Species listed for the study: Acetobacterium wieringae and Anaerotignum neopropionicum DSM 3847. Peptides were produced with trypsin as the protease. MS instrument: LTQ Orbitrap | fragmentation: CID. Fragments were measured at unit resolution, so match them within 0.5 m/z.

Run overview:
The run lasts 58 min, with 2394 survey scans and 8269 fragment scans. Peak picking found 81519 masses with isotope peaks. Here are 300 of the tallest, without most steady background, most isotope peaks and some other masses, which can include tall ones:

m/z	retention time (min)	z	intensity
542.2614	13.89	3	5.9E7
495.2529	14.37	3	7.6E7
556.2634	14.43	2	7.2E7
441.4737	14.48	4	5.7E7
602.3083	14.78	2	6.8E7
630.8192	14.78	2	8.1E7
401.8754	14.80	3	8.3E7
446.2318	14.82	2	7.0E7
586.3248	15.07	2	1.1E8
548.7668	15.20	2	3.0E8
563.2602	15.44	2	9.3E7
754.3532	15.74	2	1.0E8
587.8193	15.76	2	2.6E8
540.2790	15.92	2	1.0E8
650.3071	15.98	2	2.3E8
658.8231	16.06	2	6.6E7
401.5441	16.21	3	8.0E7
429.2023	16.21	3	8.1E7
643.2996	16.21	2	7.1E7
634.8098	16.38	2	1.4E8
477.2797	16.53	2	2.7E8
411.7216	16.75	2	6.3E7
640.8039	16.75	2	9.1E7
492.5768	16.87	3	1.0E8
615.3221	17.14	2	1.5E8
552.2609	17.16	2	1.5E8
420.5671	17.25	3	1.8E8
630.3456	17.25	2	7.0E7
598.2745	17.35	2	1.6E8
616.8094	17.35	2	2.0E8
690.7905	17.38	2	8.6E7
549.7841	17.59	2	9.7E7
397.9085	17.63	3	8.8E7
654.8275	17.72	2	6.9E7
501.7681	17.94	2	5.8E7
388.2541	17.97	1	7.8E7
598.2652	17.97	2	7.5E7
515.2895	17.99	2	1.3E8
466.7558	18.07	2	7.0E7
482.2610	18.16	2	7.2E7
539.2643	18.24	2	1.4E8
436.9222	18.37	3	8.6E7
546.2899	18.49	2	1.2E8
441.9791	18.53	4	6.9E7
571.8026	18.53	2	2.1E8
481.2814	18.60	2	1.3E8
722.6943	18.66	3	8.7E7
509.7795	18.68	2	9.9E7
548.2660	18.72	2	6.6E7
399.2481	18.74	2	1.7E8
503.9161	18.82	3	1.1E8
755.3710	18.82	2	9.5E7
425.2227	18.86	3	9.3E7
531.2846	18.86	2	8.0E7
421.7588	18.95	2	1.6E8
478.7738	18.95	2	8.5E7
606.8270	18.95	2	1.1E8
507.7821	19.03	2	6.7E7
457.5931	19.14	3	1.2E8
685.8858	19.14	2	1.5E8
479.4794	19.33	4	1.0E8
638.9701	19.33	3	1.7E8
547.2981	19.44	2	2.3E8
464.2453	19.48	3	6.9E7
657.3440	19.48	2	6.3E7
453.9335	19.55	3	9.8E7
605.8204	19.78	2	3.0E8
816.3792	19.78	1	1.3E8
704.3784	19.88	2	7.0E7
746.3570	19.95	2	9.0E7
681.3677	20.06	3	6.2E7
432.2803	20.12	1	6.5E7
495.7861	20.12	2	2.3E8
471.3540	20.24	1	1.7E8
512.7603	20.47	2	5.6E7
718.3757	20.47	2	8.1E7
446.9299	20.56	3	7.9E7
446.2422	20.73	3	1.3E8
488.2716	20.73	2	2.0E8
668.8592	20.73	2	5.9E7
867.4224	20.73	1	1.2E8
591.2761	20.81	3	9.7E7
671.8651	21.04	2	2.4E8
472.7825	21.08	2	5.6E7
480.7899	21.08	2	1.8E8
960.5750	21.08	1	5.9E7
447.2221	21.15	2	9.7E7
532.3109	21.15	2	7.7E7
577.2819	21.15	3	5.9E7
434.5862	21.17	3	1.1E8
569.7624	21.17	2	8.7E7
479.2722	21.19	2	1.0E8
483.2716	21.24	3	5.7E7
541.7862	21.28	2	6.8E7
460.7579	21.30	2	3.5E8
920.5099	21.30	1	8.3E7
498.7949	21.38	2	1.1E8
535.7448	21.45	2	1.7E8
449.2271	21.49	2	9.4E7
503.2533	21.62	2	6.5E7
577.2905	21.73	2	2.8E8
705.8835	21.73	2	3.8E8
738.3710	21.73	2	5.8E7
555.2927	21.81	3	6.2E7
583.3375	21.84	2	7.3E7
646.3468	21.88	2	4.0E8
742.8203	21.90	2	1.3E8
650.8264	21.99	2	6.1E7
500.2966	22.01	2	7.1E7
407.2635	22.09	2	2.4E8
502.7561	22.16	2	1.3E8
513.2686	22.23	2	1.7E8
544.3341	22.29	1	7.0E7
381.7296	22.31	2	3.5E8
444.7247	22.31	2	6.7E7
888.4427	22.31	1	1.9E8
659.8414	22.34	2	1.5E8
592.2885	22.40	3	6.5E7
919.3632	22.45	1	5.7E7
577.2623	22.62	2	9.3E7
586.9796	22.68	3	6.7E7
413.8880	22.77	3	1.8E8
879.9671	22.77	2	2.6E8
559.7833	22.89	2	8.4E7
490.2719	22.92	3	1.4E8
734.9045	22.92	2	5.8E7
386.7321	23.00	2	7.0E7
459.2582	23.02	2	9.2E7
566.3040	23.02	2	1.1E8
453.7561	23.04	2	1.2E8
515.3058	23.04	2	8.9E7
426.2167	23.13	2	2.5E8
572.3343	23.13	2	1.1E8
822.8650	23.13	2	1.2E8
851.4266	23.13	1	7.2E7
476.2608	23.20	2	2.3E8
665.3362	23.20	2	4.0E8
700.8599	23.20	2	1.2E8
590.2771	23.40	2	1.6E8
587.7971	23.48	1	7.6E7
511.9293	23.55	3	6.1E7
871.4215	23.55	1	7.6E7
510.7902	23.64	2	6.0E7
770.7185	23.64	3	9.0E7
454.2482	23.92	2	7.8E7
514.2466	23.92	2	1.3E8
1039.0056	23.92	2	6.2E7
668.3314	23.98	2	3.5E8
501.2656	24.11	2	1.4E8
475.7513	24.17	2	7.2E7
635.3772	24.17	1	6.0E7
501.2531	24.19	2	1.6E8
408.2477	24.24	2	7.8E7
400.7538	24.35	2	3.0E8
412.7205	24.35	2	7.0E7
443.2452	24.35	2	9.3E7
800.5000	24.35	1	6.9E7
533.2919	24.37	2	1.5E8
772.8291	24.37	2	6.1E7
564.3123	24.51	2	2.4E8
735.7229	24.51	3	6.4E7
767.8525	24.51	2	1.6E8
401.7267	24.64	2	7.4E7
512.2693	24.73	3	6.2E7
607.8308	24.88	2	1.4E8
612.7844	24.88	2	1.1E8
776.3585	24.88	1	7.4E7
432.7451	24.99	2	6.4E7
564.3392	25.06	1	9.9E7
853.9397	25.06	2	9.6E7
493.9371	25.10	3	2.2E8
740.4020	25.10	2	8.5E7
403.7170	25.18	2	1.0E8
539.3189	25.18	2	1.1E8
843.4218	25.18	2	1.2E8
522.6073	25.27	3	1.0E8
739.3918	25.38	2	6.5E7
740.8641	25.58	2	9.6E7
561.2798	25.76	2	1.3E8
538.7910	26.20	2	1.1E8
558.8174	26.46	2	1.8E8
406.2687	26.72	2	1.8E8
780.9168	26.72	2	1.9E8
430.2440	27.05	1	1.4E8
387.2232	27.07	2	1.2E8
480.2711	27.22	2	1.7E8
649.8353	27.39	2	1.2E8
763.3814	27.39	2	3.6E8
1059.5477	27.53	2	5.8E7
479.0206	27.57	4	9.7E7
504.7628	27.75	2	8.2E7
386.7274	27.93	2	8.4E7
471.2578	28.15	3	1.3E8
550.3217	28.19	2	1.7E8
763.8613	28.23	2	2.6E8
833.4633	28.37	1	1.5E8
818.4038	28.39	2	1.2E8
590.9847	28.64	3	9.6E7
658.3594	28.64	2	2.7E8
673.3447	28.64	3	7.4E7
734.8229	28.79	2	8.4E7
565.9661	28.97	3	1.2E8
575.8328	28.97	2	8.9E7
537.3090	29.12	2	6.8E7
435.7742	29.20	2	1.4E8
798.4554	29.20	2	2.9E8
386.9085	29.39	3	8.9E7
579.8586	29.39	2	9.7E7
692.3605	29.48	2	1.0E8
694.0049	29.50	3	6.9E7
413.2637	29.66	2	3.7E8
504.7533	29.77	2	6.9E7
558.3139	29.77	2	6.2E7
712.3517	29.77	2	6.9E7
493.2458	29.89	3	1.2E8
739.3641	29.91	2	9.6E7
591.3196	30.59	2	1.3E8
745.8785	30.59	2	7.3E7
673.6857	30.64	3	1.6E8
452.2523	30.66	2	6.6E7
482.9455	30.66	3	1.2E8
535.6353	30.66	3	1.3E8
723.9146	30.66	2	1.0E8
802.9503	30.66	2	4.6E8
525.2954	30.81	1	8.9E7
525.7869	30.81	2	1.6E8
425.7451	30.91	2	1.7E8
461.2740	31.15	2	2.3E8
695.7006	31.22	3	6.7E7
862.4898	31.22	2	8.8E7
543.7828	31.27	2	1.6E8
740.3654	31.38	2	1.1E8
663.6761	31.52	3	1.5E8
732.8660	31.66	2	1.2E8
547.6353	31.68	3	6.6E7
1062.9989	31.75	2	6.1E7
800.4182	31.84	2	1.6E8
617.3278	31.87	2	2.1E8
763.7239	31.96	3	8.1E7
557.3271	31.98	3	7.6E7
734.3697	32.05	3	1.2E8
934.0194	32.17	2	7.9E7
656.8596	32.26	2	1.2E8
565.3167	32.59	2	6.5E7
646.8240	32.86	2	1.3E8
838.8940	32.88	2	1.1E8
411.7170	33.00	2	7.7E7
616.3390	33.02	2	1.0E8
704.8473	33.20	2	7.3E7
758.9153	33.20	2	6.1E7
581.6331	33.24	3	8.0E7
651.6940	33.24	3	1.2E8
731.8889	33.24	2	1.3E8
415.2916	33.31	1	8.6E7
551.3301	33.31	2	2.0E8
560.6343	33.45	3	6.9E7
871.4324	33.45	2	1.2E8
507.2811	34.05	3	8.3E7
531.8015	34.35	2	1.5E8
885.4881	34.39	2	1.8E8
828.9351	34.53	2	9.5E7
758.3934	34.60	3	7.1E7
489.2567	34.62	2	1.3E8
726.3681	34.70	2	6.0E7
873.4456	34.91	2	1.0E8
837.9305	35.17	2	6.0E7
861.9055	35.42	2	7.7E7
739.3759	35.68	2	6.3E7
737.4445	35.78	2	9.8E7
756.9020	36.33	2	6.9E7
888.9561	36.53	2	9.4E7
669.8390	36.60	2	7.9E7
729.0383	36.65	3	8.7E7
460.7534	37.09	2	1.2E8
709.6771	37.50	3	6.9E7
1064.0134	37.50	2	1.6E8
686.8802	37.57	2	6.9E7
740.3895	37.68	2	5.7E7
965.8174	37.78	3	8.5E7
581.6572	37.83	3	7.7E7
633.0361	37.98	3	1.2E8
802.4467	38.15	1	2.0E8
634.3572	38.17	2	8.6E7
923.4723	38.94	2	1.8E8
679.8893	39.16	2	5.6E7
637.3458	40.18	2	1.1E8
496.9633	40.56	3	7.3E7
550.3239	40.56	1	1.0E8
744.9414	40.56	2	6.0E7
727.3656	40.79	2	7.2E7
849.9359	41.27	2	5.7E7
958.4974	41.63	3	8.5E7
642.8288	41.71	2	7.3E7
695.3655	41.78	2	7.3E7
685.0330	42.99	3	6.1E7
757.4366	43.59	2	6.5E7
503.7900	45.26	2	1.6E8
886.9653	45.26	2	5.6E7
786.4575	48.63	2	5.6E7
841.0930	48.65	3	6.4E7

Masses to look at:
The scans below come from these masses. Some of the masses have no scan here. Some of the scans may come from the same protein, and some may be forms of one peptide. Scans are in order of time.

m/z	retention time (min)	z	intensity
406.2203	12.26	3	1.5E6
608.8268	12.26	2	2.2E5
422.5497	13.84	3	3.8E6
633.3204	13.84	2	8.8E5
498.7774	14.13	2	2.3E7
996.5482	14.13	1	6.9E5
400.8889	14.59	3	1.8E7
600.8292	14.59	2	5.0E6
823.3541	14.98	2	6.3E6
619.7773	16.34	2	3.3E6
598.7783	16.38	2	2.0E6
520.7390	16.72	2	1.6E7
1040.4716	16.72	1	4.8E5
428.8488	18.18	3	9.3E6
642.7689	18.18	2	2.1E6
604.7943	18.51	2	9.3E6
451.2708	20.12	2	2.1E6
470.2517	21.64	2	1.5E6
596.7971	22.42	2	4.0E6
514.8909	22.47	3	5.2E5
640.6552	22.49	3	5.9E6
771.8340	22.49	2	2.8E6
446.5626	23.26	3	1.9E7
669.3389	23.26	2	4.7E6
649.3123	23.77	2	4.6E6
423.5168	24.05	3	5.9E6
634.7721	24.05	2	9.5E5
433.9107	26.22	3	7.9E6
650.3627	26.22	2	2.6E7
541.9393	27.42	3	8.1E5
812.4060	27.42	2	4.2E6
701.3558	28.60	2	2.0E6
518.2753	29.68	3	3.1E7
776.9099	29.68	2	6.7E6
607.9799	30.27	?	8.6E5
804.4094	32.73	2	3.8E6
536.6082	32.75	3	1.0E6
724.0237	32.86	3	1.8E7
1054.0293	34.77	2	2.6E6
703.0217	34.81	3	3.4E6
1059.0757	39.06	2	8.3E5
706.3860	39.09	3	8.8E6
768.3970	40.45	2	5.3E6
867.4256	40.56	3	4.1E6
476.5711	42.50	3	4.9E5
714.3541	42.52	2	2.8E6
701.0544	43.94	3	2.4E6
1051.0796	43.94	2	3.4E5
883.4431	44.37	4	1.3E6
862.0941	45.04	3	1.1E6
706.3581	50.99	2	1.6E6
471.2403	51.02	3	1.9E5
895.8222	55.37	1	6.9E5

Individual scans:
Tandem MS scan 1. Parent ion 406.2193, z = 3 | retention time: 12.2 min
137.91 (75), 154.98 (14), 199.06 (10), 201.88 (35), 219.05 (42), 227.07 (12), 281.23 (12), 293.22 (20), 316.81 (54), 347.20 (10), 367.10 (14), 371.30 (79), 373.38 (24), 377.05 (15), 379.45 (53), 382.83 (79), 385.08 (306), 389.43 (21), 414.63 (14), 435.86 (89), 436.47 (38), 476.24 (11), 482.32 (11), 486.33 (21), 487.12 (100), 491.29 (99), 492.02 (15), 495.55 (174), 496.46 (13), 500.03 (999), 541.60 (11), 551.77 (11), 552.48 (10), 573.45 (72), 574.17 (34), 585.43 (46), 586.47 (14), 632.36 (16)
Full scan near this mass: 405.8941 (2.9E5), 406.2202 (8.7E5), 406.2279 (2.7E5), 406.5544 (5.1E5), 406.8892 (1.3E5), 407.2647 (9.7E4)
What each peak is:
219.05 b2
293.22 y5++
316.81 b5++
382.83 y9+++
389.43 y3
435.86 y7++
500.03 y8++
573.45 y9++
585.43 y5
586.47 y5 M+1
Candidate sequences: {"AM[Oxidation]QERPVTIR": "almost certain, 99%"}

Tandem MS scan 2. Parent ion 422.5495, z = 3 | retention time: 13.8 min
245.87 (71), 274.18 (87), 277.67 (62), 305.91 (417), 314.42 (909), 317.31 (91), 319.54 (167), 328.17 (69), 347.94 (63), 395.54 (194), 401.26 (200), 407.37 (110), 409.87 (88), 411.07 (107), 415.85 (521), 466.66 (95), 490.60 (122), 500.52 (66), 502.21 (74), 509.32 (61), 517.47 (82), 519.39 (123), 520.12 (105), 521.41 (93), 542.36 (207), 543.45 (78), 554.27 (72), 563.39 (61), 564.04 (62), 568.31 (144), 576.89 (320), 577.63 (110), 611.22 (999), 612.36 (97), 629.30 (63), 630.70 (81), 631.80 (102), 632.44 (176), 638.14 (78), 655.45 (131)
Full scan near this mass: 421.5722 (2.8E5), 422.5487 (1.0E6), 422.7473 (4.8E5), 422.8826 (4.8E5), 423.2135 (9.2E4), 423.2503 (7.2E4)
What each peak is:
277.67 y4++
305.91 y5++
328.17 b6++
407.37 y3
519.39 y9++
554.27 y4
576.89 y10++
611.22 y5
612.36 y5 M+1
655.45 b6
Candidate sequences: {"LDRNGVGM[Oxidation]LM[Oxidation]K": "almost certain, 98%"}

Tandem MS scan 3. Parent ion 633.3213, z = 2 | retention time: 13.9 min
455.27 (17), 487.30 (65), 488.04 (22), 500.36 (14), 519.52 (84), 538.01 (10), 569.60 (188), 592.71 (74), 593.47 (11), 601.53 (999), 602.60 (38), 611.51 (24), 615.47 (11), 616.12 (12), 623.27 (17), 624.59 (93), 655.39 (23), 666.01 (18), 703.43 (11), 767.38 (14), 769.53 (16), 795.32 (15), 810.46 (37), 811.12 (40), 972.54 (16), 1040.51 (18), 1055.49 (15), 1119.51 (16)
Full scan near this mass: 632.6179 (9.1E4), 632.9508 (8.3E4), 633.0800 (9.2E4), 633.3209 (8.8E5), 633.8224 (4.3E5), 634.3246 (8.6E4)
Same neutral mass as scan 2, at another charge and at about the same time. Recurring here: that scan's b6, y5 and y9++.
What each peak is:
519.52 y9++
611.51 y5
624.59 prec-H2O++
655.39 b6
972.54 b9
Candidate sequences: {"LDRNGVGM[Oxidation]LM[Oxidation]K": "highly likely, 90%"}

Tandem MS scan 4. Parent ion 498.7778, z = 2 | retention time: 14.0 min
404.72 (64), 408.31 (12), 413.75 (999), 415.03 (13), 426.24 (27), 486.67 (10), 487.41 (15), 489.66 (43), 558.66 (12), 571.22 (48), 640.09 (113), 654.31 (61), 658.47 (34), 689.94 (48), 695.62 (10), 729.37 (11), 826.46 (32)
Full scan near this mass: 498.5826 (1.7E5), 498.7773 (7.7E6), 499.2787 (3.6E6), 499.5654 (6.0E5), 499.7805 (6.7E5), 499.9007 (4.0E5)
What each peak is:
404.72 y10-H2O++
413.75 y10++
426.24 b5
571.22 y7
658.47 y8
826.46 y10
Candidate sequences: {"GLPASPGAAAGK": "highly likely, 90%"}

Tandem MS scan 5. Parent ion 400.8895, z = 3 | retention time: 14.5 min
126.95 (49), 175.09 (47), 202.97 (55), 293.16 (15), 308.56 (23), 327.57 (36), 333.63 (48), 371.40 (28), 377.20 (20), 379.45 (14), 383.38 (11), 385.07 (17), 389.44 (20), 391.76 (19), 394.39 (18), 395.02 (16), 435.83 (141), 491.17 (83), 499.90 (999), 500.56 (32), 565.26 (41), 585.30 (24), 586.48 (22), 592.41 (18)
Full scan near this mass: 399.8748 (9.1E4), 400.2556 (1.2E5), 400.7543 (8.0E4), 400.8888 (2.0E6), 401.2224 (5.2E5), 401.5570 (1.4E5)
Compared with scan 1, this peptide measures about 15.99 Da lighter. The peaks in common include that scan's y5, y7++ and y8++. Moved by the same mass, divided by the ion's charge: that scan's b2 to 202.97, b5++ to 308.56, y9++ to 565.26.
What each peak is:
202.97 b2
308.56 b5++
333.63 y8+++
435.83 y7++
491.17 y8-H2O++ or y8-NH3++
499.90 y8++
565.26 y9++
585.30 y5
Candidate sequences: {"AMQERPVTIR": "almost certain, 99%"}

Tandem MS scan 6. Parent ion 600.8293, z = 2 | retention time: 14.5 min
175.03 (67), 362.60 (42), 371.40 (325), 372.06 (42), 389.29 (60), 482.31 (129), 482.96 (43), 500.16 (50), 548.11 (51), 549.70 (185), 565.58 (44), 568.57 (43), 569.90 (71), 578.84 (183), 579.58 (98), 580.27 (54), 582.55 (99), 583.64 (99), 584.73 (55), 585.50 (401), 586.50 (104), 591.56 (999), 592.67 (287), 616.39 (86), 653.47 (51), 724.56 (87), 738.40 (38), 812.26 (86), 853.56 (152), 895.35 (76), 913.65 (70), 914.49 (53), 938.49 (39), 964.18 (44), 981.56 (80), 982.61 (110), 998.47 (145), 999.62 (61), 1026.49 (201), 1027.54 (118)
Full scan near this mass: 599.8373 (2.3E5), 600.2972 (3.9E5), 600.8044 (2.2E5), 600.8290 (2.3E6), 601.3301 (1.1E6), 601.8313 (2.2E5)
Compared with scan 1, this peptide measures about 15.99 Da lighter. The peaks in common include that scan's y3 and y5. Moved by the same mass, divided by the ion's charge: scan 1's y9++ to 565.58.
What each peak is:
371.40 y6++
372.06 y3-NH3
389.29 y3
565.58 y9++
585.50 y5
586.50 y5 M+1
591.56 prec-H2O++
616.39 b5
812.26 b7
853.56 y7-NH3
895.35 b8-H2O
913.65 b8
914.49 b8 M+1
981.56 y8-NH3
998.47 y8
999.62 y8 M+1
1026.49 b9
1027.54 b9 M+1
Candidate sequences: {"AMQERPVTIR": "almost certain, 99%"}

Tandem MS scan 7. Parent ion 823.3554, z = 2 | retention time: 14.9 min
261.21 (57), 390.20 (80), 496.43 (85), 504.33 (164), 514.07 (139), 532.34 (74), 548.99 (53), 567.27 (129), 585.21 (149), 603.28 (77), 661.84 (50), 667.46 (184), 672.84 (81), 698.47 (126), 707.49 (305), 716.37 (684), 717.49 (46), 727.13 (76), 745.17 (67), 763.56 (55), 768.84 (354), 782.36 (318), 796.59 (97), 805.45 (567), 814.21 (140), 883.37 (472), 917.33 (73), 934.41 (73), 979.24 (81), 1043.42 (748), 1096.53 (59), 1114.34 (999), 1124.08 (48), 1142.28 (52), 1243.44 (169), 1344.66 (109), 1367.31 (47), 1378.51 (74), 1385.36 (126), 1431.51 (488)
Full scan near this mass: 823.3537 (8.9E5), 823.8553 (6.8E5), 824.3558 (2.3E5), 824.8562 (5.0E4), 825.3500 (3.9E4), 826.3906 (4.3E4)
What each peak is:
261.21 y3
390.20 y4
504.33 y5
514.07 b5-H2O
532.34 b5
585.21 b6-H2O
603.28 b6
667.46 y6
672.84 y12++
707.49 y13-H2O++
716.37 y13++
745.17 b7-H2O
763.56 b7
782.36 y7
814.21 prec-H2O++
883.37 y8
979.24 b9
1043.42 y9
1096.53 y10-H2O
1114.34 y10
1142.28 b10
1243.44 y11
1344.66 y12
1385.36 b12
1431.51 y13
Candidate sequences: {"TISTEAC[Carbamidomethyl]TDYNEGGK": "almost certain, 99%"}

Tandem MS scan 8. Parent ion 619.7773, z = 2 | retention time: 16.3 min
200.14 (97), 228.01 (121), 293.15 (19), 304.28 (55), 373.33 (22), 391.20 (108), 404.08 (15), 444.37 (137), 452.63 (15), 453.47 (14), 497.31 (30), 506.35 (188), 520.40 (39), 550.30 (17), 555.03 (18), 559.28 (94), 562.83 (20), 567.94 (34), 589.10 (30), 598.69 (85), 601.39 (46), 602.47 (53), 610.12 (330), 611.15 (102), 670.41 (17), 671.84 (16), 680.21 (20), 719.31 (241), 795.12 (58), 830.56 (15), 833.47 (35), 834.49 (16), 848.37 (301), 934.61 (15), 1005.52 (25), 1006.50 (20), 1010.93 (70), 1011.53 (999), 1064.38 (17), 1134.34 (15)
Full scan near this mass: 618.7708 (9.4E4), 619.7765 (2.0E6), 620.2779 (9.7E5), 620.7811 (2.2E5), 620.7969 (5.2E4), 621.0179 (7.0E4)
What each peak is:
200.14 a2
228.01 b2
373.33 b3-H2O
391.20 b3
444.37 y4
506.35 y8++
520.40 b4
559.28 y5
562.83 y9++
719.31 y6
795.12 b6
848.37 y7
1011.53 y8
Candidate sequences: {"NIYEC[Carbamidomethyl]DPTAR": "almost certain, 99%"}

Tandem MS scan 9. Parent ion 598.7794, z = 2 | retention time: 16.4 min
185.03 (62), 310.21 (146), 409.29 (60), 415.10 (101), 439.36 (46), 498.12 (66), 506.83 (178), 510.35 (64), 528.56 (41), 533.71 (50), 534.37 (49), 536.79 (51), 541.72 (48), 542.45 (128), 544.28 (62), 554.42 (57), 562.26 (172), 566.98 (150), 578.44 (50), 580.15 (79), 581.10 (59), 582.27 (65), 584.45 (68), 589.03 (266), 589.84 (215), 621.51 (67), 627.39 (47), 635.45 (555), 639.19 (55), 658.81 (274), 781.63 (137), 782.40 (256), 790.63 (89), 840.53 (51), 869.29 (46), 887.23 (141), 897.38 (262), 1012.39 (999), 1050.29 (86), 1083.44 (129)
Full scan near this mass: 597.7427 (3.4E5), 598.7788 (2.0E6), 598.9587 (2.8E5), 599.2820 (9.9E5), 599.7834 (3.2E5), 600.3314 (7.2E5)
What each peak is:
185.03 b2
310.21 y2
409.29 y3
415.10 b4
506.83 y8++
542.45 y9++
544.28 b5-H2O
562.26 b5
635.45 y5
782.40 y6
869.29 b8-H2O
887.23 b8
897.38 y7
1012.39 y8
1050.29 b9
1083.44 y9
Candidate sequences: {"LADDM[Oxidation]PEVYK": "almost certain, 99%"}

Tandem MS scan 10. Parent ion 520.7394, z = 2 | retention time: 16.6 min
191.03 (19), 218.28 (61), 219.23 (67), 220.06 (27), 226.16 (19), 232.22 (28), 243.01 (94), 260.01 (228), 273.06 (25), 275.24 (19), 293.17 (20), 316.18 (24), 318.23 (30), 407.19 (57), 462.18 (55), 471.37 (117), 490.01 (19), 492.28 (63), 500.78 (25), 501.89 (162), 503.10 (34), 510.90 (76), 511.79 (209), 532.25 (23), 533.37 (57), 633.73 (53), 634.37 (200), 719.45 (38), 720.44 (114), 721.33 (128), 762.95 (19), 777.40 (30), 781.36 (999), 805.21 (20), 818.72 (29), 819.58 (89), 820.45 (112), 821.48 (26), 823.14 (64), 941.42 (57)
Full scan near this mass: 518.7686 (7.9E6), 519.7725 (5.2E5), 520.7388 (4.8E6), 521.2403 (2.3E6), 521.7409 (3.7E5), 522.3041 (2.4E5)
What each peak is:
218.28 y2
232.22 a2
243.01 b2-NH3
260.01 b2
316.18 y3-NH3
407.19 b3
462.18 y4
471.37 y8++
511.79 prec-H2O++
533.37 y5
634.37 y6
781.36 y7
805.21 b7-H2O
941.42 y8
Candidate sequences: {"VC[Carbamidomethyl]FTAEDAK": "almost certain, 99%"}

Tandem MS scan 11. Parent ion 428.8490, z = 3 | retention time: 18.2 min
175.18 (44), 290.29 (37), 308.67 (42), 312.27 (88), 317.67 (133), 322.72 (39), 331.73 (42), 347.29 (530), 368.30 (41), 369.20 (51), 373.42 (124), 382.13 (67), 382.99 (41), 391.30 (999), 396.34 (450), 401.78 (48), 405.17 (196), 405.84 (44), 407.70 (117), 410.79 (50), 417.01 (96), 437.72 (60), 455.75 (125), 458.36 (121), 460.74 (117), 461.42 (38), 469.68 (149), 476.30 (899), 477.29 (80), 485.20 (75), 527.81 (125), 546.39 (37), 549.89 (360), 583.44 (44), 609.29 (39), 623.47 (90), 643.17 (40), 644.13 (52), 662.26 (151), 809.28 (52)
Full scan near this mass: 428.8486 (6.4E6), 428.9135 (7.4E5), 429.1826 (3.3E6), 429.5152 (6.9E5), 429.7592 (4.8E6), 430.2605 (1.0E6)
What each peak is:
175.18 y1
290.29 y2
312.27 y5++
322.72 b5-H2O++
331.73 b5++
347.29 y3
368.30 b3
396.34 b6-H2O++
405.17 b6++
458.36 y4-H2O
460.74 b7-H2O++
469.68 b7++
476.30 y4
477.29 y4 M+1
527.81 y8++
623.47 y5
662.26 b5
809.28 b6
Candidate sequences: {"TEHM[Oxidation]FFEGDR": "almost certain, 99%"}

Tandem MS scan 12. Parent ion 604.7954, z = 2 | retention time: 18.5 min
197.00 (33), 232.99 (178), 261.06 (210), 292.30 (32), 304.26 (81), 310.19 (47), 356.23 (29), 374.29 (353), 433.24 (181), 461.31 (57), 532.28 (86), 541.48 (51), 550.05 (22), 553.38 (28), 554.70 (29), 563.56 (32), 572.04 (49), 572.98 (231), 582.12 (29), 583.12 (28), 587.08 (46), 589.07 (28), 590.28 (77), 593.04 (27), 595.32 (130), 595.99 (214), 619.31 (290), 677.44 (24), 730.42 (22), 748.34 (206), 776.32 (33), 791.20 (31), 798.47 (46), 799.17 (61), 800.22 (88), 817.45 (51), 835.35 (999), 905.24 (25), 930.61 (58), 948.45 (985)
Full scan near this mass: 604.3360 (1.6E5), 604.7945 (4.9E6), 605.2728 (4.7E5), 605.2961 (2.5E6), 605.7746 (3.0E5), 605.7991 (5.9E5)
What each peak is:
232.99 a2
261.06 b2
304.26 y2
310.19 y5++
356.23 b3-H2O
374.29 b3
433.24 y3
461.31 b4
532.28 y4
590.28 b5
595.99 prec-H2O++
619.31 y5
677.44 b6
730.42 y6-H2O
748.34 y6
776.32 b7
817.45 y7-H2O
835.35 y7
948.45 y8
Candidate sequences: {"M[Oxidation]ILSESVEER": "almost certain, 99%"}

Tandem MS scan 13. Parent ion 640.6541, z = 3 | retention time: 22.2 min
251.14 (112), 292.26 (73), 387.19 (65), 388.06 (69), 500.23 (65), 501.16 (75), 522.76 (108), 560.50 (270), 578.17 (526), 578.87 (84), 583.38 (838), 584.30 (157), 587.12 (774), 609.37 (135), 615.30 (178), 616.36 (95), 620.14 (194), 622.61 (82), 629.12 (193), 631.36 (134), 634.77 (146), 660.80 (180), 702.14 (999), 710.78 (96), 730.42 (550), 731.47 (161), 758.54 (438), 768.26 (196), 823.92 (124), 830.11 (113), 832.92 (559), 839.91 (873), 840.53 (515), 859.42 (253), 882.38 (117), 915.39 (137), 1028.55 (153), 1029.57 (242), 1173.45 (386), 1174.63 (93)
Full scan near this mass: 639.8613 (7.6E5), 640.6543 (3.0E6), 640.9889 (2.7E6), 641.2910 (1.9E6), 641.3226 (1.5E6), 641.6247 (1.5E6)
What each peak is:
292.26 y5++
387.19 b3-H2O
388.06 b3-NH3
501.16 b4-NH3
560.50 y14+++
583.38 y5
584.30 y5 M+1
587.12 y10++
615.30 b5-H2O
634.77 prec-H2O+++
660.80 b11-NH3++ or b11-H2O++
702.14 y12++
730.42 y6
731.47 y6 M+1
758.54 y13++
830.11 b14-H2O++
839.91 y14++
859.42 y7
915.39 b8-H2O
Candidate sequences: {"QIYLDDQGKEFPQNPK": "almost certain, 99%"}

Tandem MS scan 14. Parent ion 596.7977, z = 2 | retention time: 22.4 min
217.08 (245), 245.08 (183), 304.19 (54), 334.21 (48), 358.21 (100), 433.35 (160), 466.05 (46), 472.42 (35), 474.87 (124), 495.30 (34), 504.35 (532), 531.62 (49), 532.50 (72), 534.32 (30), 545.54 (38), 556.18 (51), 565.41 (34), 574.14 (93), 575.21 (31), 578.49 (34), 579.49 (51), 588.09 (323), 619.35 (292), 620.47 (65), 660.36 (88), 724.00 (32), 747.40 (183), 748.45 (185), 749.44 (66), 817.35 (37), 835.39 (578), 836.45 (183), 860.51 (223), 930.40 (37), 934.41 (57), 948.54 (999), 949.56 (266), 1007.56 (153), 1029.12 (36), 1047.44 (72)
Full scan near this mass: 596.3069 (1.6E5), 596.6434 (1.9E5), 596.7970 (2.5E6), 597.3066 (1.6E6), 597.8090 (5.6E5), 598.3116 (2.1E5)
Relative to scan 12, this peptide measures about 16.00 Da lighter. The peaks in common include scan 12's y2, y3, y4, y5, y6, y7 and y8. Shifted by that mass: that scan's b2 to 245.08, b3 to 358.21, b5 to 574.14.
What each peak is:
217.08 a2
245.08 b2
304.19 y2
358.21 b3
433.35 y3
474.87 y8++
532.50 y4
556.18 b5-H2O
574.14 b5
575.21 b5 M+1
588.09 prec-H2O++
619.35 y5
620.47 y5 M+1
748.45 y6
749.44 y6 M+1
817.35 y7-H2O
835.39 y7
836.45 y7 M+1
930.40 y8-H2O
948.54 y8
949.56 y8 M+1
Candidate sequences: {"MILSESVEER": "almost certain, 99%"}

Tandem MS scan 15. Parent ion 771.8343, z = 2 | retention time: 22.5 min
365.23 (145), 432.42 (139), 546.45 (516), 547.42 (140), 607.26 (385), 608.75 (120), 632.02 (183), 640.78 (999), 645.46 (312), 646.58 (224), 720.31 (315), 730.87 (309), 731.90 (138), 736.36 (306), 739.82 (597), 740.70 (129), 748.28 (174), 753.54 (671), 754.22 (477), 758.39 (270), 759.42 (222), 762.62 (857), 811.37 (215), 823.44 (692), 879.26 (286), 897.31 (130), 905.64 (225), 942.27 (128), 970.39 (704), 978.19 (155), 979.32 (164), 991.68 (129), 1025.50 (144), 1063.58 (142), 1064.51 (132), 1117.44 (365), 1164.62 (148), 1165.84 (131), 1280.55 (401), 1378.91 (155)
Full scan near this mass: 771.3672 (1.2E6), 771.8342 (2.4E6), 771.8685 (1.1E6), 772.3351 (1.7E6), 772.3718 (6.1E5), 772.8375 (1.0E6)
What each peak is:
365.23 y3
607.26 y6
640.78 y11++
720.31 b5
736.36 y7
762.62 prec-H2O++
823.44 y8
970.39 y9
1117.44 y10
1280.55 y11
Candidate sequences: {"YVYM[Oxidation]FSEGNAAM[Oxidation]K": "almost certain, 99%"}

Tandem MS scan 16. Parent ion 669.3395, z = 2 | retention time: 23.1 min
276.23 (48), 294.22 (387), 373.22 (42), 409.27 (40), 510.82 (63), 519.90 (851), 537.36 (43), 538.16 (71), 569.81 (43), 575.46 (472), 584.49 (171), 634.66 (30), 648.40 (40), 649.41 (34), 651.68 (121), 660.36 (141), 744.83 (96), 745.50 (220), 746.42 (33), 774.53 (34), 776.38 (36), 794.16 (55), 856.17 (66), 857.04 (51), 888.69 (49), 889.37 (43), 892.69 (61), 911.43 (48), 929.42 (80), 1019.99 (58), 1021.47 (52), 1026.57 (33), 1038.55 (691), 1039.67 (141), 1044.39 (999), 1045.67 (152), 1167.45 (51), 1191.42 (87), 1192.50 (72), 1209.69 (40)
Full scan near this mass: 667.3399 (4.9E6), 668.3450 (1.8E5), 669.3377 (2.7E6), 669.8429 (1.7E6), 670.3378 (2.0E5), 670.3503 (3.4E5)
What each peak is:
276.23 y2-H2O
294.22 y2
409.27 y3
519.90 y8++
538.16 y4
575.46 y9-H2O++
584.49 y9++
648.40 y5-H2O
660.36 prec-H2O++
776.38 y6-H2O
911.43 b8-H2O
929.42 b8
1021.47 y8-NH3
1038.55 y8
1039.67 y8 M+1
1044.39 b9
1167.45 y9
1191.42 b10
1192.50 b10 M+1
Candidate sequences: {"GIEPFQKEDFK": "almost certain, 99%"}

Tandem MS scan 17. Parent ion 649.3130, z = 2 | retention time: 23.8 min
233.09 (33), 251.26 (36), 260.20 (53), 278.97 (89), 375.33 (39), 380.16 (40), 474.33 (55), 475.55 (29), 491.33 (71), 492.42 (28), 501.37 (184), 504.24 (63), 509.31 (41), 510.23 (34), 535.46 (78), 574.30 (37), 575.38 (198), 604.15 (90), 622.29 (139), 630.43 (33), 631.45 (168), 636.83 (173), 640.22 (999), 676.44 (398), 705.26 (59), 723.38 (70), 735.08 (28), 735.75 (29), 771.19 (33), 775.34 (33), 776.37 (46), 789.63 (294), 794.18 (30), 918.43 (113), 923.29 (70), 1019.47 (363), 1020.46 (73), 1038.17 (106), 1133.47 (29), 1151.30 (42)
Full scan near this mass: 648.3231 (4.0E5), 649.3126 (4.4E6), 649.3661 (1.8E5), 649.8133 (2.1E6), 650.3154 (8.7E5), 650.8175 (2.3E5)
What each peak is:
251.26 a2
260.20 y2
278.97 b2
375.33 y3
380.16 b3
491.33 b4-H2O
492.42 b4-H2O M+1
501.37 y9-H2O++
504.24 y4
509.31 b4
575.38 y5
604.15 b5-H2O
622.29 b5
640.22 prec-H2O++
676.44 y6
705.26 b6-H2O
723.38 b6
776.37 b7-H2O
789.63 y7
794.18 b7
918.43 y8
923.29 b8
1019.47 y9
1038.17 b9
1133.47 b10-H2O
1151.30 b10
Candidate sequences: {"YDTELTAEDLK": "almost certain, 99%"}

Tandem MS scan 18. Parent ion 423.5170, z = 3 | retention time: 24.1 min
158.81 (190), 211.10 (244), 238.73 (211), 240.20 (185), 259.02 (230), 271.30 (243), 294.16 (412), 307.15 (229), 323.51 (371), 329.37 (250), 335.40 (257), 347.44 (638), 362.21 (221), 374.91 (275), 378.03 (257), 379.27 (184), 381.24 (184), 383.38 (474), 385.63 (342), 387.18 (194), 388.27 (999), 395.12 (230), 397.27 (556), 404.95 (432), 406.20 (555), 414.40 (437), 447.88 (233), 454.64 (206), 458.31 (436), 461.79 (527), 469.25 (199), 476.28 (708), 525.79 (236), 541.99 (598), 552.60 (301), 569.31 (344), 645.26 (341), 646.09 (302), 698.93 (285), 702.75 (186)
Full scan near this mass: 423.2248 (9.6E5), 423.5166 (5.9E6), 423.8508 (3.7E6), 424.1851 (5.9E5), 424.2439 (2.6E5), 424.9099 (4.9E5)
Against scan 11, the neutral mass is about 16.00 Da lighter. Shared peaks include that scan's y3 and y4. Moved by the same mass, divided by the ion's charge: that scan's b5++ to 323.51, b6++ to 397.27, b7++ to 461.79.
What each peak is:
238.73 y4++
323.51 b5++
347.44 y3
385.63 y6++
397.27 b6++
461.79 b7++
476.28 y4
Candidate sequences: {"TEHMFFEGDR": "highly likely, 90%"}

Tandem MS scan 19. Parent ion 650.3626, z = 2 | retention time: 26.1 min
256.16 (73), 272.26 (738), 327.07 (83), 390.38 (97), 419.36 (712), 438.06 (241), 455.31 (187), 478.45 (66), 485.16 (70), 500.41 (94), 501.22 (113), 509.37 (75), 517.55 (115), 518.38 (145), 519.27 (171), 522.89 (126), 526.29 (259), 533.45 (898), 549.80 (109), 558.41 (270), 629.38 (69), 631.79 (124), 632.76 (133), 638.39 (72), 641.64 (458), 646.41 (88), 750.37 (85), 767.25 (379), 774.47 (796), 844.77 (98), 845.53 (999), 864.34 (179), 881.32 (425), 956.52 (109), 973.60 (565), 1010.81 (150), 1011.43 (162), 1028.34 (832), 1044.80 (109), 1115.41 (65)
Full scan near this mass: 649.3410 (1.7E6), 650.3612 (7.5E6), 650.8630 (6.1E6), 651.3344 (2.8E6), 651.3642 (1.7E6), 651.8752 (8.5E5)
What each peak is:
256.16 b3
272.26 y2
327.07 b4
419.36 y3
455.31 b5
509.37 b6-NH3
522.89 y9++
526.29 b6
533.45 y4
558.41 y10++
629.38 y5-NH3
641.64 prec-H2O++
646.41 y5
750.37 b8-NH3
767.25 b8
774.47 y6
845.53 y7
881.32 b9
956.52 y8-NH3
973.60 y8
1044.80 y9
1115.41 y10
Candidate sequences: {"LAAAQAQINFPR": "almost certain, 99%"}

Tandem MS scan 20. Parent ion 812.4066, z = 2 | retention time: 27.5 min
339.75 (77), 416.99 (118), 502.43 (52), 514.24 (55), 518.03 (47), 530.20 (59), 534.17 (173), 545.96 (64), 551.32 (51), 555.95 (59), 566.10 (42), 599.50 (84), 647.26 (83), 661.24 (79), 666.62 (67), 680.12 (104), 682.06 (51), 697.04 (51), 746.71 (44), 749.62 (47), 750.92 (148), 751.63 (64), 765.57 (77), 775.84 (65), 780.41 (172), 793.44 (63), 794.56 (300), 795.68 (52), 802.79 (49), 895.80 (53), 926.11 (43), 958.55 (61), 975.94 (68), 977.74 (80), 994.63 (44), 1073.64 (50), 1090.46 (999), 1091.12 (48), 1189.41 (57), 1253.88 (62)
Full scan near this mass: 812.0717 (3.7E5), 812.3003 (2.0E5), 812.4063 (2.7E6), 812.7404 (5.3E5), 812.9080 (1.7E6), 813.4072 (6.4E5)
What each peak is:
534.17 b5
545.96 y9++
551.32 y4
680.12 y5
750.92 y6
1090.46 y9
Candidate sequences: {"LAVSYPEIAEM[Oxidation]QTR": "highly likely, 90%"}

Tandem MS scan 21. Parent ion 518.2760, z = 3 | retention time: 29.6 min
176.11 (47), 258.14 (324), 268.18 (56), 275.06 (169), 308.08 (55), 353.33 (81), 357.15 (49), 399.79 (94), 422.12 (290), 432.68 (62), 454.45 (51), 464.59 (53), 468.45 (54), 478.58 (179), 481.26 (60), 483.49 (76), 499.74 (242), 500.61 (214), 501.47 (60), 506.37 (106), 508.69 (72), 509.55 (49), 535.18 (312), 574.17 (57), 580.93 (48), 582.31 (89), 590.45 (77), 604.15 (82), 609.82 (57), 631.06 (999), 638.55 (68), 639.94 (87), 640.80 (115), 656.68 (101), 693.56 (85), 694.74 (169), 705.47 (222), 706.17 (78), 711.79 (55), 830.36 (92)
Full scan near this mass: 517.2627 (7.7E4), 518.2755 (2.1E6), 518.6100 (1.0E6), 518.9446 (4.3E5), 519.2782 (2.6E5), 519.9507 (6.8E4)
What each peak is:
258.14 y2-NH3
275.06 y2
353.33 y6++
357.15 b3
399.79 y10+++
422.12 y7++
478.58 y8++
499.74 b9-H2O++
508.69 b9++
535.18 y9++
582.31 b10++
631.06 b11-H2O++
639.94 b11++
656.68 y11++
705.47 y6
830.36 b7-H2O
Candidate sequences: {"QLDQILHPAFDQK": "almost certain, 99%"}

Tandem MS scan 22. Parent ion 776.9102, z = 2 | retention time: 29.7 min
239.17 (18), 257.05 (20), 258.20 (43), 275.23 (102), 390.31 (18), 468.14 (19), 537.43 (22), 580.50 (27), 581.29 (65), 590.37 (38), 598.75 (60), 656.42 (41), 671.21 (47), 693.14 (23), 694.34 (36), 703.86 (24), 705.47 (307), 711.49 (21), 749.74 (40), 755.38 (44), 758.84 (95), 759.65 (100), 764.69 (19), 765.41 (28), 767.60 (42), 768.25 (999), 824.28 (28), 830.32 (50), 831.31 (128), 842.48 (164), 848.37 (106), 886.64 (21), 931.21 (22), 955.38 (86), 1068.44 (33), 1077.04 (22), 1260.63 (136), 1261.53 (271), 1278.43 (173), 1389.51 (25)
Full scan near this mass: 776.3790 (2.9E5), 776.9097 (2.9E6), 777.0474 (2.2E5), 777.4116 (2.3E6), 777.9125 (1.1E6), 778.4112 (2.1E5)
The same neutral mass as scan 21, in a different charge state and at about the same time. Shared peaks include scan 21's y2, y6 and y11++.
What each peak is:
257.05 y2-H2O
258.20 y2-NH3
275.23 y2
390.31 y3
468.14 b4-NH3
537.43 y4
581.29 b5-NH3
598.75 y10++
656.42 y11++
694.34 b6-NH3
705.47 y6
711.49 b6
768.25 prec-H2O++
824.28 y7-H2O
830.32 b7-H2O
831.31 b7-NH3
842.48 y7
848.37 b7
955.38 y8
1068.44 y9
1260.63 b11-H2O
1261.53 b11-NH3
1278.43 b11
1389.51 b12-NH3
Candidate sequences: {"QLDQILHPAFDQK": "almost certain, 99%"}

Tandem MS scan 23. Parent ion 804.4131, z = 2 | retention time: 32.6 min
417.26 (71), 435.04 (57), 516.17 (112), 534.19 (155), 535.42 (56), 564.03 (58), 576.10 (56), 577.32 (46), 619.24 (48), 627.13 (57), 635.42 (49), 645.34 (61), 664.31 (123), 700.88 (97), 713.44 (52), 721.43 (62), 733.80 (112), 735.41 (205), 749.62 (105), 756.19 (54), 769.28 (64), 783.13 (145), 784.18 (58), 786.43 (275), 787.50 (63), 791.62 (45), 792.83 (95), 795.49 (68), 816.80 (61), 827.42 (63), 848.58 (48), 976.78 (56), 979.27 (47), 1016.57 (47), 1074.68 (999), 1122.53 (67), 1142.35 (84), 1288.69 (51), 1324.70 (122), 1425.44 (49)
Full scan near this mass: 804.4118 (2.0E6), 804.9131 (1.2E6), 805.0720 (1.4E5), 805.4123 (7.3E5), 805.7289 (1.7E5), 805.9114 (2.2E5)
Against scan 20, the neutral mass is about 15.99 Da lighter. The peaks in common include that scan's b5. Shifted by that mass: that scan's y5 to 664.31, y6 to 735.41, y9 to 1074.68.
What each peak is:
516.17 b5-H2O
534.19 b5
664.31 y5
735.41 y6
795.49 prec-H2O++
848.58 y7
1074.68 y9
1324.70 y11
Candidate sequences: {"LAVSYPEIAEMQTR": "almost certain, 99%"}

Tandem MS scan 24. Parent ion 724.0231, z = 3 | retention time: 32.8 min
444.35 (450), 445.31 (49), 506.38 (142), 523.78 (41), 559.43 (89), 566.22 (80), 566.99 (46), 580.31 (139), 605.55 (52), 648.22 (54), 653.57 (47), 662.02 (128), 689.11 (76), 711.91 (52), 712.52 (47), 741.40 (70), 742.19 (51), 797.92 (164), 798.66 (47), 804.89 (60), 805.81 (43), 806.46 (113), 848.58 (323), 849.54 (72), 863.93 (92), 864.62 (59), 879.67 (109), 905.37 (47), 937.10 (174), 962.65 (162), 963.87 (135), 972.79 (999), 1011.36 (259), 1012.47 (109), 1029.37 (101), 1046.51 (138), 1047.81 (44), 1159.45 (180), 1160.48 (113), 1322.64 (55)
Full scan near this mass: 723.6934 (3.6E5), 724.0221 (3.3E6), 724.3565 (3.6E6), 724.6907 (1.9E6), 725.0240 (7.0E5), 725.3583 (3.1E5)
Relative to scan 8, the neutral mass is about 931.51 Da heavier. Recurring here: that scan's y4, y5, y7, y8 and y8++. Moved by the same mass: scan 8's b2 to 1159.45 (b10 here), b3 to 1322.64 (b11 here).
What each peak is:
444.35 y4
445.31 y4 M+1
506.38 y8++
523.78 b9++
559.43 y5
580.31 b10++
662.02 b11++
741.40 y12++
806.46 b13++
848.58 y7
849.54 y7 M+1
863.93 b14++
879.67 y14++
937.10 y15++
972.79 y16++
1011.36 y8
1012.47 y8 M+1
1029.37 y17++
1046.51 b9
1159.45 b10
1160.48 b10 M+1
1322.64 b11
Candidate sequences: {"ILADYIDKNIYEC[Carbamidomethyl]DPTAR": "almost certain, 99%"}

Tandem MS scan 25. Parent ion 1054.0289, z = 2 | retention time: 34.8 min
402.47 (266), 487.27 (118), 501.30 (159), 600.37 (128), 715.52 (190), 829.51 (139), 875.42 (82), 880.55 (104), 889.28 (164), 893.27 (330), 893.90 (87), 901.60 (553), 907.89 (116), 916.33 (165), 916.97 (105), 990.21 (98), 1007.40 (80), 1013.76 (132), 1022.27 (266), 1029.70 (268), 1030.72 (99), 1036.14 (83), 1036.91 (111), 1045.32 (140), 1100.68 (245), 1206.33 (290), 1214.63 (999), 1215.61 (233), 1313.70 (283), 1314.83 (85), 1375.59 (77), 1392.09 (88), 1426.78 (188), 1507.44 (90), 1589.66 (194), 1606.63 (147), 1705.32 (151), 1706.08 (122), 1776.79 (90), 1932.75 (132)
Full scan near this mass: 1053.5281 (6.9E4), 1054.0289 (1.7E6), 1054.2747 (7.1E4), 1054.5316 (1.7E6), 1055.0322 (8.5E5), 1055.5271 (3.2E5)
What each peak is:
402.47 y4
501.30 y5
600.37 y6
715.52 y7
875.42 b8-H2O
893.27 b8
901.60 y9
1007.40 b9
1029.70 y10
1030.72 y10 M+1
1045.32 prec-H2O++
1100.68 y11
1214.63 y12
1215.61 y12 M+1
1313.70 y13
1314.83 y13 M+1
1375.59 b13-NH3
1426.78 y14
1507.44 b14
1589.66 y15 or b15-NH3
1606.63 b15
1776.79 b17
1932.75 b19
Candidate sequences: {"AM[Oxidation]LGEYLVNAQGEDVVAGVR": "almost certain, 99%"}

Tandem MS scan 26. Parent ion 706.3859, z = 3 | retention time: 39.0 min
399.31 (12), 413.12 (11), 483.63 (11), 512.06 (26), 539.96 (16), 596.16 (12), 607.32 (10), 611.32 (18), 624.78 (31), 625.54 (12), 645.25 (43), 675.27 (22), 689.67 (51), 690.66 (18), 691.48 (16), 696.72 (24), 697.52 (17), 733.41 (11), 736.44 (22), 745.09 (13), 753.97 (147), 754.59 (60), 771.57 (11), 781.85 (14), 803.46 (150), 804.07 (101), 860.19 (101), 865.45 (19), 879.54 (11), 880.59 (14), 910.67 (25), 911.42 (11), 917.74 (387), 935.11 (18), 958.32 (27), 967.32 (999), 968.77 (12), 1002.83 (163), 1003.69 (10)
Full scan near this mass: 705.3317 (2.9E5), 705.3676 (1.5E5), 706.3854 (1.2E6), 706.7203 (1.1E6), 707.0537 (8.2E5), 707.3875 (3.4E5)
What each peak is:
624.78 y11++
645.25 y17+++
689.67 y12++
736.44 y6
753.97 y13++
803.46 y14++
860.19 y15++
917.74 y16++
967.32 y17++
1002.83 y18++
Candidate sequences: {"IAVDLVEEGLITKEEALM[Oxidation]K": "almost certain, 99%"}

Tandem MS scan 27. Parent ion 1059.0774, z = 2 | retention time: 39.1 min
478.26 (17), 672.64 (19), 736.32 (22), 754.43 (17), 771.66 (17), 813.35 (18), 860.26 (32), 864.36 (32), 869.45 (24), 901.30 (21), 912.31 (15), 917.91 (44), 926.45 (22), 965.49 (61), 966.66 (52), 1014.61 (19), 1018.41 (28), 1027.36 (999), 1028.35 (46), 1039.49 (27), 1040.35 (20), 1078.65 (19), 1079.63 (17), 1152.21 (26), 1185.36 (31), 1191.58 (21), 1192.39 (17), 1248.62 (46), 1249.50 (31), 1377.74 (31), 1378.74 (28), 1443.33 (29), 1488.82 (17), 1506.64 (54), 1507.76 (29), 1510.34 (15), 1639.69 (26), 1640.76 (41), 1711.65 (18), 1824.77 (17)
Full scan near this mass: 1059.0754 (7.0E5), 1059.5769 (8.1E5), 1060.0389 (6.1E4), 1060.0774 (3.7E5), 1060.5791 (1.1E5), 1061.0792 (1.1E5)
What each peak is:
478.26 y4
736.32 y6
864.36 y7
869.45 b8
917.91 y16++
926.45 b9
965.49 y8
1039.49 b10
1040.35 b10 M+1
1191.58 y10
1192.39 y10 M+1
1248.62 y11
1249.50 y11 M+1
1377.74 y12
1378.74 y12 M+1
1506.64 y13
1507.76 y13 M+1
1639.69 b15
Candidate sequences: {"IAVDLVEEGLITKEEALM[Oxidation]K": "almost certain, 99%"}

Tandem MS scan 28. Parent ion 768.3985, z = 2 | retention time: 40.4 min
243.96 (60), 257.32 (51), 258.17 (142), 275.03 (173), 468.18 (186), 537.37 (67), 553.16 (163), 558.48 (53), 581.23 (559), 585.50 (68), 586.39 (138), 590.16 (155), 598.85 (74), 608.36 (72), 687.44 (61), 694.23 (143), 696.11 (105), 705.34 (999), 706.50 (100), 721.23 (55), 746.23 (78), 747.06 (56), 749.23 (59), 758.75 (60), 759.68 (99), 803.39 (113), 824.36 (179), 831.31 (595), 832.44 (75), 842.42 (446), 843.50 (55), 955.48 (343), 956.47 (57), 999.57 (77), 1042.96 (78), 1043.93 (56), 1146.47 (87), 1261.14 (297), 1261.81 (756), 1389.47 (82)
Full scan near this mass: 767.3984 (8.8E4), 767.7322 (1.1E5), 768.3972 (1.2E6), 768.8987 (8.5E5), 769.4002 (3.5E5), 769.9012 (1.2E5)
Compared with scan 22, the neutral mass is about 17.02 Da lighter. Recurring here: scan 22's y2, y4, y6, y7, y8 and y10++. Moved by the same mass: scan 22's b6 to 694.23, b7 to 831.31, b11 to 1261.81.
What each peak is:
258.17 y2-NH3
275.03 y2
468.18 b4
537.37 y4
553.16 a5
581.23 b5
590.16 y5-H2O or y10-H2O++
598.85 y10++
608.36 y5
687.44 y6-H2O
694.23 b6
705.34 y6
706.50 y6 M+1
759.68 prec-H2O++
803.39 a7
824.36 y7-H2O
831.31 b7
832.44 b7 M+1
842.42 y7
843.50 y7 M+1
955.48 y8
956.47 y8 M+1
999.57 b9
1146.47 b10
1261.81 b11
1389.47 b12
Candidate sequences: {"[Gln->pyro-Glu]-QLDQILHPAFDQK": "almost certain, 99%"}

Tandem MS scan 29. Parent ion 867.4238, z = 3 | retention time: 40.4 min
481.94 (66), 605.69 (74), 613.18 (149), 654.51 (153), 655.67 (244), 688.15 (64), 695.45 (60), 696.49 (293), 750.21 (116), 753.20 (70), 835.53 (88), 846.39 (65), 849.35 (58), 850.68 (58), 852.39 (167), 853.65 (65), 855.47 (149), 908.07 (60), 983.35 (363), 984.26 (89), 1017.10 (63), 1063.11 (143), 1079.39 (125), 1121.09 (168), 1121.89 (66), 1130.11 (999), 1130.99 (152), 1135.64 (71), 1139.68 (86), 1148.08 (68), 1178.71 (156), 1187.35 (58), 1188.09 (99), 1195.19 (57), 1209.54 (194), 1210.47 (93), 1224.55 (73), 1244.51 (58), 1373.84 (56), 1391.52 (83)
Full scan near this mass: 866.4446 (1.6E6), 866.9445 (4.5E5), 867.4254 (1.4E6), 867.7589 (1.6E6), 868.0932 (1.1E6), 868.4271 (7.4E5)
What each peak is:
696.49 y12++
835.53 y7
908.07 y15++
1079.39 y9
1121.09 y19-H2O++
1130.11 y19++
1135.64 b19++
1178.71 y20-H2O++
1187.35 y20++
1209.54 b10
1210.47 b10 M+1
1244.51 y21++
1391.52 y12
Candidate sequences: {"LLDPPLHEFM[Oxidation]PNTDEEFEVLAK": "highly likely, 90%"}

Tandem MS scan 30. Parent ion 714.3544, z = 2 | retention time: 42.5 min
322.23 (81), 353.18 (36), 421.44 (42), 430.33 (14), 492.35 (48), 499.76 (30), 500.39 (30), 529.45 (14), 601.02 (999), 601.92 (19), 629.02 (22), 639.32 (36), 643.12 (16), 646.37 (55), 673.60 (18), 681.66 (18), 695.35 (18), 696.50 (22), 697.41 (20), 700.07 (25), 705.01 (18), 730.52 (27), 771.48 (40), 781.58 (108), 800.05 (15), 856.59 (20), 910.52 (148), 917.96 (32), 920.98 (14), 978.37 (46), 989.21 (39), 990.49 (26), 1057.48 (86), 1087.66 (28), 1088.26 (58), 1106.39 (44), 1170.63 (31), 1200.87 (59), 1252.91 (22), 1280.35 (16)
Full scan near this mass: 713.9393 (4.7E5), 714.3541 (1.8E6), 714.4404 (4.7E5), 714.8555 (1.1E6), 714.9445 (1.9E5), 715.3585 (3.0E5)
What each peak is:
322.23 y2
353.18 b3-H2O
421.44 y3
492.35 y4
500.39 b4-H2O
639.32 y5
771.48 b7-H2O
781.58 y7
910.52 y8
990.49 b9-NH3
1057.48 y9
1106.39 b10
1170.63 y10
Candidate sequences: {"EQLFEAAM[Oxidation]AVFR": "almost certain, 99%"}

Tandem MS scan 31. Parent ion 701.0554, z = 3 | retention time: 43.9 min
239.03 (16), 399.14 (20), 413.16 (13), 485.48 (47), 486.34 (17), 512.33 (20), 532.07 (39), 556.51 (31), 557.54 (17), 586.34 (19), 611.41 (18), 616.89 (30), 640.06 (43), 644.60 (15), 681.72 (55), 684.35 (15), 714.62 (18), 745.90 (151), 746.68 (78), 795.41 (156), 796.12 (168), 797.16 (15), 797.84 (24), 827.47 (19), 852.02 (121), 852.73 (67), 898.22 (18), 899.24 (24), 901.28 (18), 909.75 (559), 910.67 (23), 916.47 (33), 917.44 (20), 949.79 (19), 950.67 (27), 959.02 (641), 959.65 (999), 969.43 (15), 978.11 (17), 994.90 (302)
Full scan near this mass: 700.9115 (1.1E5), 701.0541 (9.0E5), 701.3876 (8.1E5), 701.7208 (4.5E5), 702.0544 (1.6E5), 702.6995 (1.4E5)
Against scan 26, this peptide measures about 15.99 Da lighter. Moved by the same mass, divided by the ion's charge: scan 26's y11++ to 616.89, y12++ to 681.72, y13++ to 745.90, y14++ to 795.41, y15++ to 852.02.
What each peak is:
512.33 b5
532.07 y9++
616.89 y11++
681.72 y12++
745.90 y13++
795.41 y14++
852.02 y15++
909.75 y16++
959.02 y17++
994.90 y18++
Candidate sequences: {"IAVDLVEEGLITKEEALMK": "almost certain, 99%"}

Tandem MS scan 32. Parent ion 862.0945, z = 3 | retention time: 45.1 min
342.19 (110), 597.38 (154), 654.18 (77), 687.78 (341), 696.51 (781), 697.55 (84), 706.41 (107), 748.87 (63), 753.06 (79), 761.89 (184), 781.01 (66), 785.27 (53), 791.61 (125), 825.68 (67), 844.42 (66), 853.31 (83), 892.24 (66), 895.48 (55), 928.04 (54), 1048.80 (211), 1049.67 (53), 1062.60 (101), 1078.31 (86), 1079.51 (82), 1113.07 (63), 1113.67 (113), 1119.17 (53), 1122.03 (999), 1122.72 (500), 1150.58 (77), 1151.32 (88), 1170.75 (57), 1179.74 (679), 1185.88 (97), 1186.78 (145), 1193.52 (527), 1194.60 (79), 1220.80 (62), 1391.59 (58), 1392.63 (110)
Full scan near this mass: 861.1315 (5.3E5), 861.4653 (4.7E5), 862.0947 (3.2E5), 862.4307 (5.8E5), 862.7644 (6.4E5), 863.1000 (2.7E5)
Against scan 29, this peptide measures about 15.99 Da lighter. Shared peaks include scan 29's y9, y12 and y12++. Shifted by that mass, divided by the ion's charge: that scan's b10 to 1193.52, y19++ to 1122.03, y20++ to 1179.74.
What each peak is:
342.19 b3
597.38 b10++
687.78 y12-H2O++ or y12-NH3++
696.51 y12++
706.41 y6
761.89 y13++
1062.60 b9
1078.31 b18++
1079.51 y9
1113.07 y19-H2O++
1122.03 y19++
1170.75 y20-H2O++
1179.74 y20++
1193.52 b10
1194.60 b10 M+1
1391.59 y12
Candidate sequences: {"LLDPPLHEFMPNTDEEFEVLAK": "highly likely, 90%"}

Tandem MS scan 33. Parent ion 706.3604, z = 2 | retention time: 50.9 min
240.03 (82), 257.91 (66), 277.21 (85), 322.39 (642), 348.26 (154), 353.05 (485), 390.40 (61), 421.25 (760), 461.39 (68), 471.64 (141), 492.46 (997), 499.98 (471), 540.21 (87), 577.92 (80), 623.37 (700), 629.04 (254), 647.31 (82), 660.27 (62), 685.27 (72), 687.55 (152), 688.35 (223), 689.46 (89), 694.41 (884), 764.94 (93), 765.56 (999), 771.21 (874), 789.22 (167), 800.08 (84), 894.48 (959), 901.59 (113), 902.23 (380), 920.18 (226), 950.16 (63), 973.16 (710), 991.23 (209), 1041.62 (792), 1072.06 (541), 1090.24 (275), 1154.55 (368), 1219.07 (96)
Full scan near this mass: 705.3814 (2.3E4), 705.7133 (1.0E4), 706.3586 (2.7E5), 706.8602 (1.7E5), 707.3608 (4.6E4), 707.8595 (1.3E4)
Against scan 30, the neutral mass is about 15.99 Da lighter. The peaks in common include that scan's y2, y3 and y4. Shifted by that mass: that scan's y5 to 623.37, y7 to 765.56, y8 to 894.48, y9 to 1041.62, y10 to 1154.55.
What each peak is:
240.03 b2-H2O
257.91 b2
322.39 y2
421.25 y3
492.46 y4
577.92 y10++
623.37 y5
647.31 b5
694.41 y6
765.56 y7
789.22 b7
894.48 y8
1041.62 y9
1154.55 y10
Candidate sequences: {"EQLFEAAMAVFR": "almost certain, 99%"}

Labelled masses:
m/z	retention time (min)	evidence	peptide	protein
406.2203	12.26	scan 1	AM[Oxidation]QERPVTIR	ppdK
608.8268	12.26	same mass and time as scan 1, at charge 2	AM[Oxidation]QERPVTIR	ppdK
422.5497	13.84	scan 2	LDRNGVGM[Oxidation]LM[Oxidation]K	ppdK
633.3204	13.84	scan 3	LDRNGVGM[Oxidation]LM[Oxidation]K	ppdK
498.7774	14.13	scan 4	GLPASPGAAAGK	ppdK
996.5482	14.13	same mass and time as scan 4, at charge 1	GLPASPGAAAGK	ppdK
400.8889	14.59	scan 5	AMQERPVTIR	ppdK
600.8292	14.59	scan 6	AMQERPVTIR	ppdK
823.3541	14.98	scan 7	TISTEAC[Carbamidomethyl]TDYNEGGK	ppdK
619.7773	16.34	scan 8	NIYEC[Carbamidomethyl]DPTAR	ppdK
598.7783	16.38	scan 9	LADDM[Oxidation]PEVYK	ppdK
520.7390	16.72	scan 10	VC[Carbamidomethyl]FTAEDAK	ppdK
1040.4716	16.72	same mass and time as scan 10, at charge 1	VC[Carbamidomethyl]FTAEDAK	ppdK
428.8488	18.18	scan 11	TEHM[Oxidation]FFEGDR	ppdK
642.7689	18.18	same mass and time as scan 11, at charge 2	TEHM[Oxidation]FFEGDR	ppdK
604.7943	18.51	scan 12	M[Oxidation]ILSESVEER	ppdK
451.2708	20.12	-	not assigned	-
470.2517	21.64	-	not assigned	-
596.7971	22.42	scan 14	MILSESVEER	ppdK
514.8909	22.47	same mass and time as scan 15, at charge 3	YVYM[Oxidation]FSEGNAAM[Oxidation]K	ppdK
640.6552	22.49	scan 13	QIYLDDQGKEFPQNPK	ppdK
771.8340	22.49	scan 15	YVYM[Oxidation]FSEGNAAM[Oxidation]K	ppdK
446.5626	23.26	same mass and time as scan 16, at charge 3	GIEPFQKEDFK	ppdK
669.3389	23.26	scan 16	GIEPFQKEDFK	ppdK
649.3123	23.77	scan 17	YDTELTAEDLK	ppdK
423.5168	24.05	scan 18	TEHMFFEGDR	ppdK
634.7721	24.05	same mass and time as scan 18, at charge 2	TEHMFFEGDR	ppdK
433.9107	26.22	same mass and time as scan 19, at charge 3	LAAAQAQINFPR	ppdK
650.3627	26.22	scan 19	LAAAQAQINFPR	ppdK
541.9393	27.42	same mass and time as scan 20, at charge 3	LAVSYPEIAEM[Oxidation]QTR	ppdK
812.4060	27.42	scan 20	LAVSYPEIAEM[Oxidation]QTR	ppdK
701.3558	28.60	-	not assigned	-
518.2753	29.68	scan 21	QLDQILHPAFDQK	ppdK
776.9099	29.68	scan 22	QLDQILHPAFDQK	ppdK
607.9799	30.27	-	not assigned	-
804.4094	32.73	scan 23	LAVSYPEIAEMQTR	ppdK
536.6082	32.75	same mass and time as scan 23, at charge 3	LAVSYPEIAEMQTR	ppdK
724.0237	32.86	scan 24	ILADYIDKNIYEC[Carbamidomethyl]DPTAR	ppdK
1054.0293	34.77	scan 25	AM[Oxidation]LGEYLVNAQGEDVVAGVR	ppdK
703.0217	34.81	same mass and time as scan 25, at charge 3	AM[Oxidation]LGEYLVNAQGEDVVAGVR	ppdK
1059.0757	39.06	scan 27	IAVDLVEEGLITKEEALM[Oxidation]K	ppdK
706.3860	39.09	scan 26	IAVDLVEEGLITKEEALM[Oxidation]K	ppdK
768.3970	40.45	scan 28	[Gln->pyro-Glu]-QLDQILHPAFDQK	ppdK
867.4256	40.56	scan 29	LLDPPLHEFM[Oxidation]PNTDEEFEVLAK	ppdK
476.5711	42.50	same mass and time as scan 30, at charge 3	EQLFEAAM[Oxidation]AVFR	ppdK
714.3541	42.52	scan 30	EQLFEAAM[Oxidation]AVFR	ppdK
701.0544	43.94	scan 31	IAVDLVEEGLITKEEALMK	ppdK
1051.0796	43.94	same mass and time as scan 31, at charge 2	IAVDLVEEGLITKEEALMK	ppdK
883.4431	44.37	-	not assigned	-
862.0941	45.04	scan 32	LLDPPLHEFMPNTDEEFEVLAK	ppdK
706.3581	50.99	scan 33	EQLFEAAMAVFR	ppdK
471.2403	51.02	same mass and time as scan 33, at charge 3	EQLFEAAMAVFR	ppdK
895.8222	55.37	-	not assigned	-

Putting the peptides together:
- Scans 1, 2, 3, 4, 5, 6, 7, 8, 9, 10, 11, 12, 13, 14, 15, 16, 17, 18, 19, 20, 21, 22, 23, 24, 25, 26, 27, 28, 29, 30, 31, 32 and 33: 21 peptides of Pyruvate, phosphate dikinase (ppdK, A0A136WJ78, Anaerotignum neopropionicum). These scans cover residues 5-17, 42-56, 168-178, 186-213, 267-286, 294-303, 349-367, 372-384, 395-415, 562-571, 578-587, 593-603, 608-639, 669-682, 785-813 and 864-875 of its 881 residues.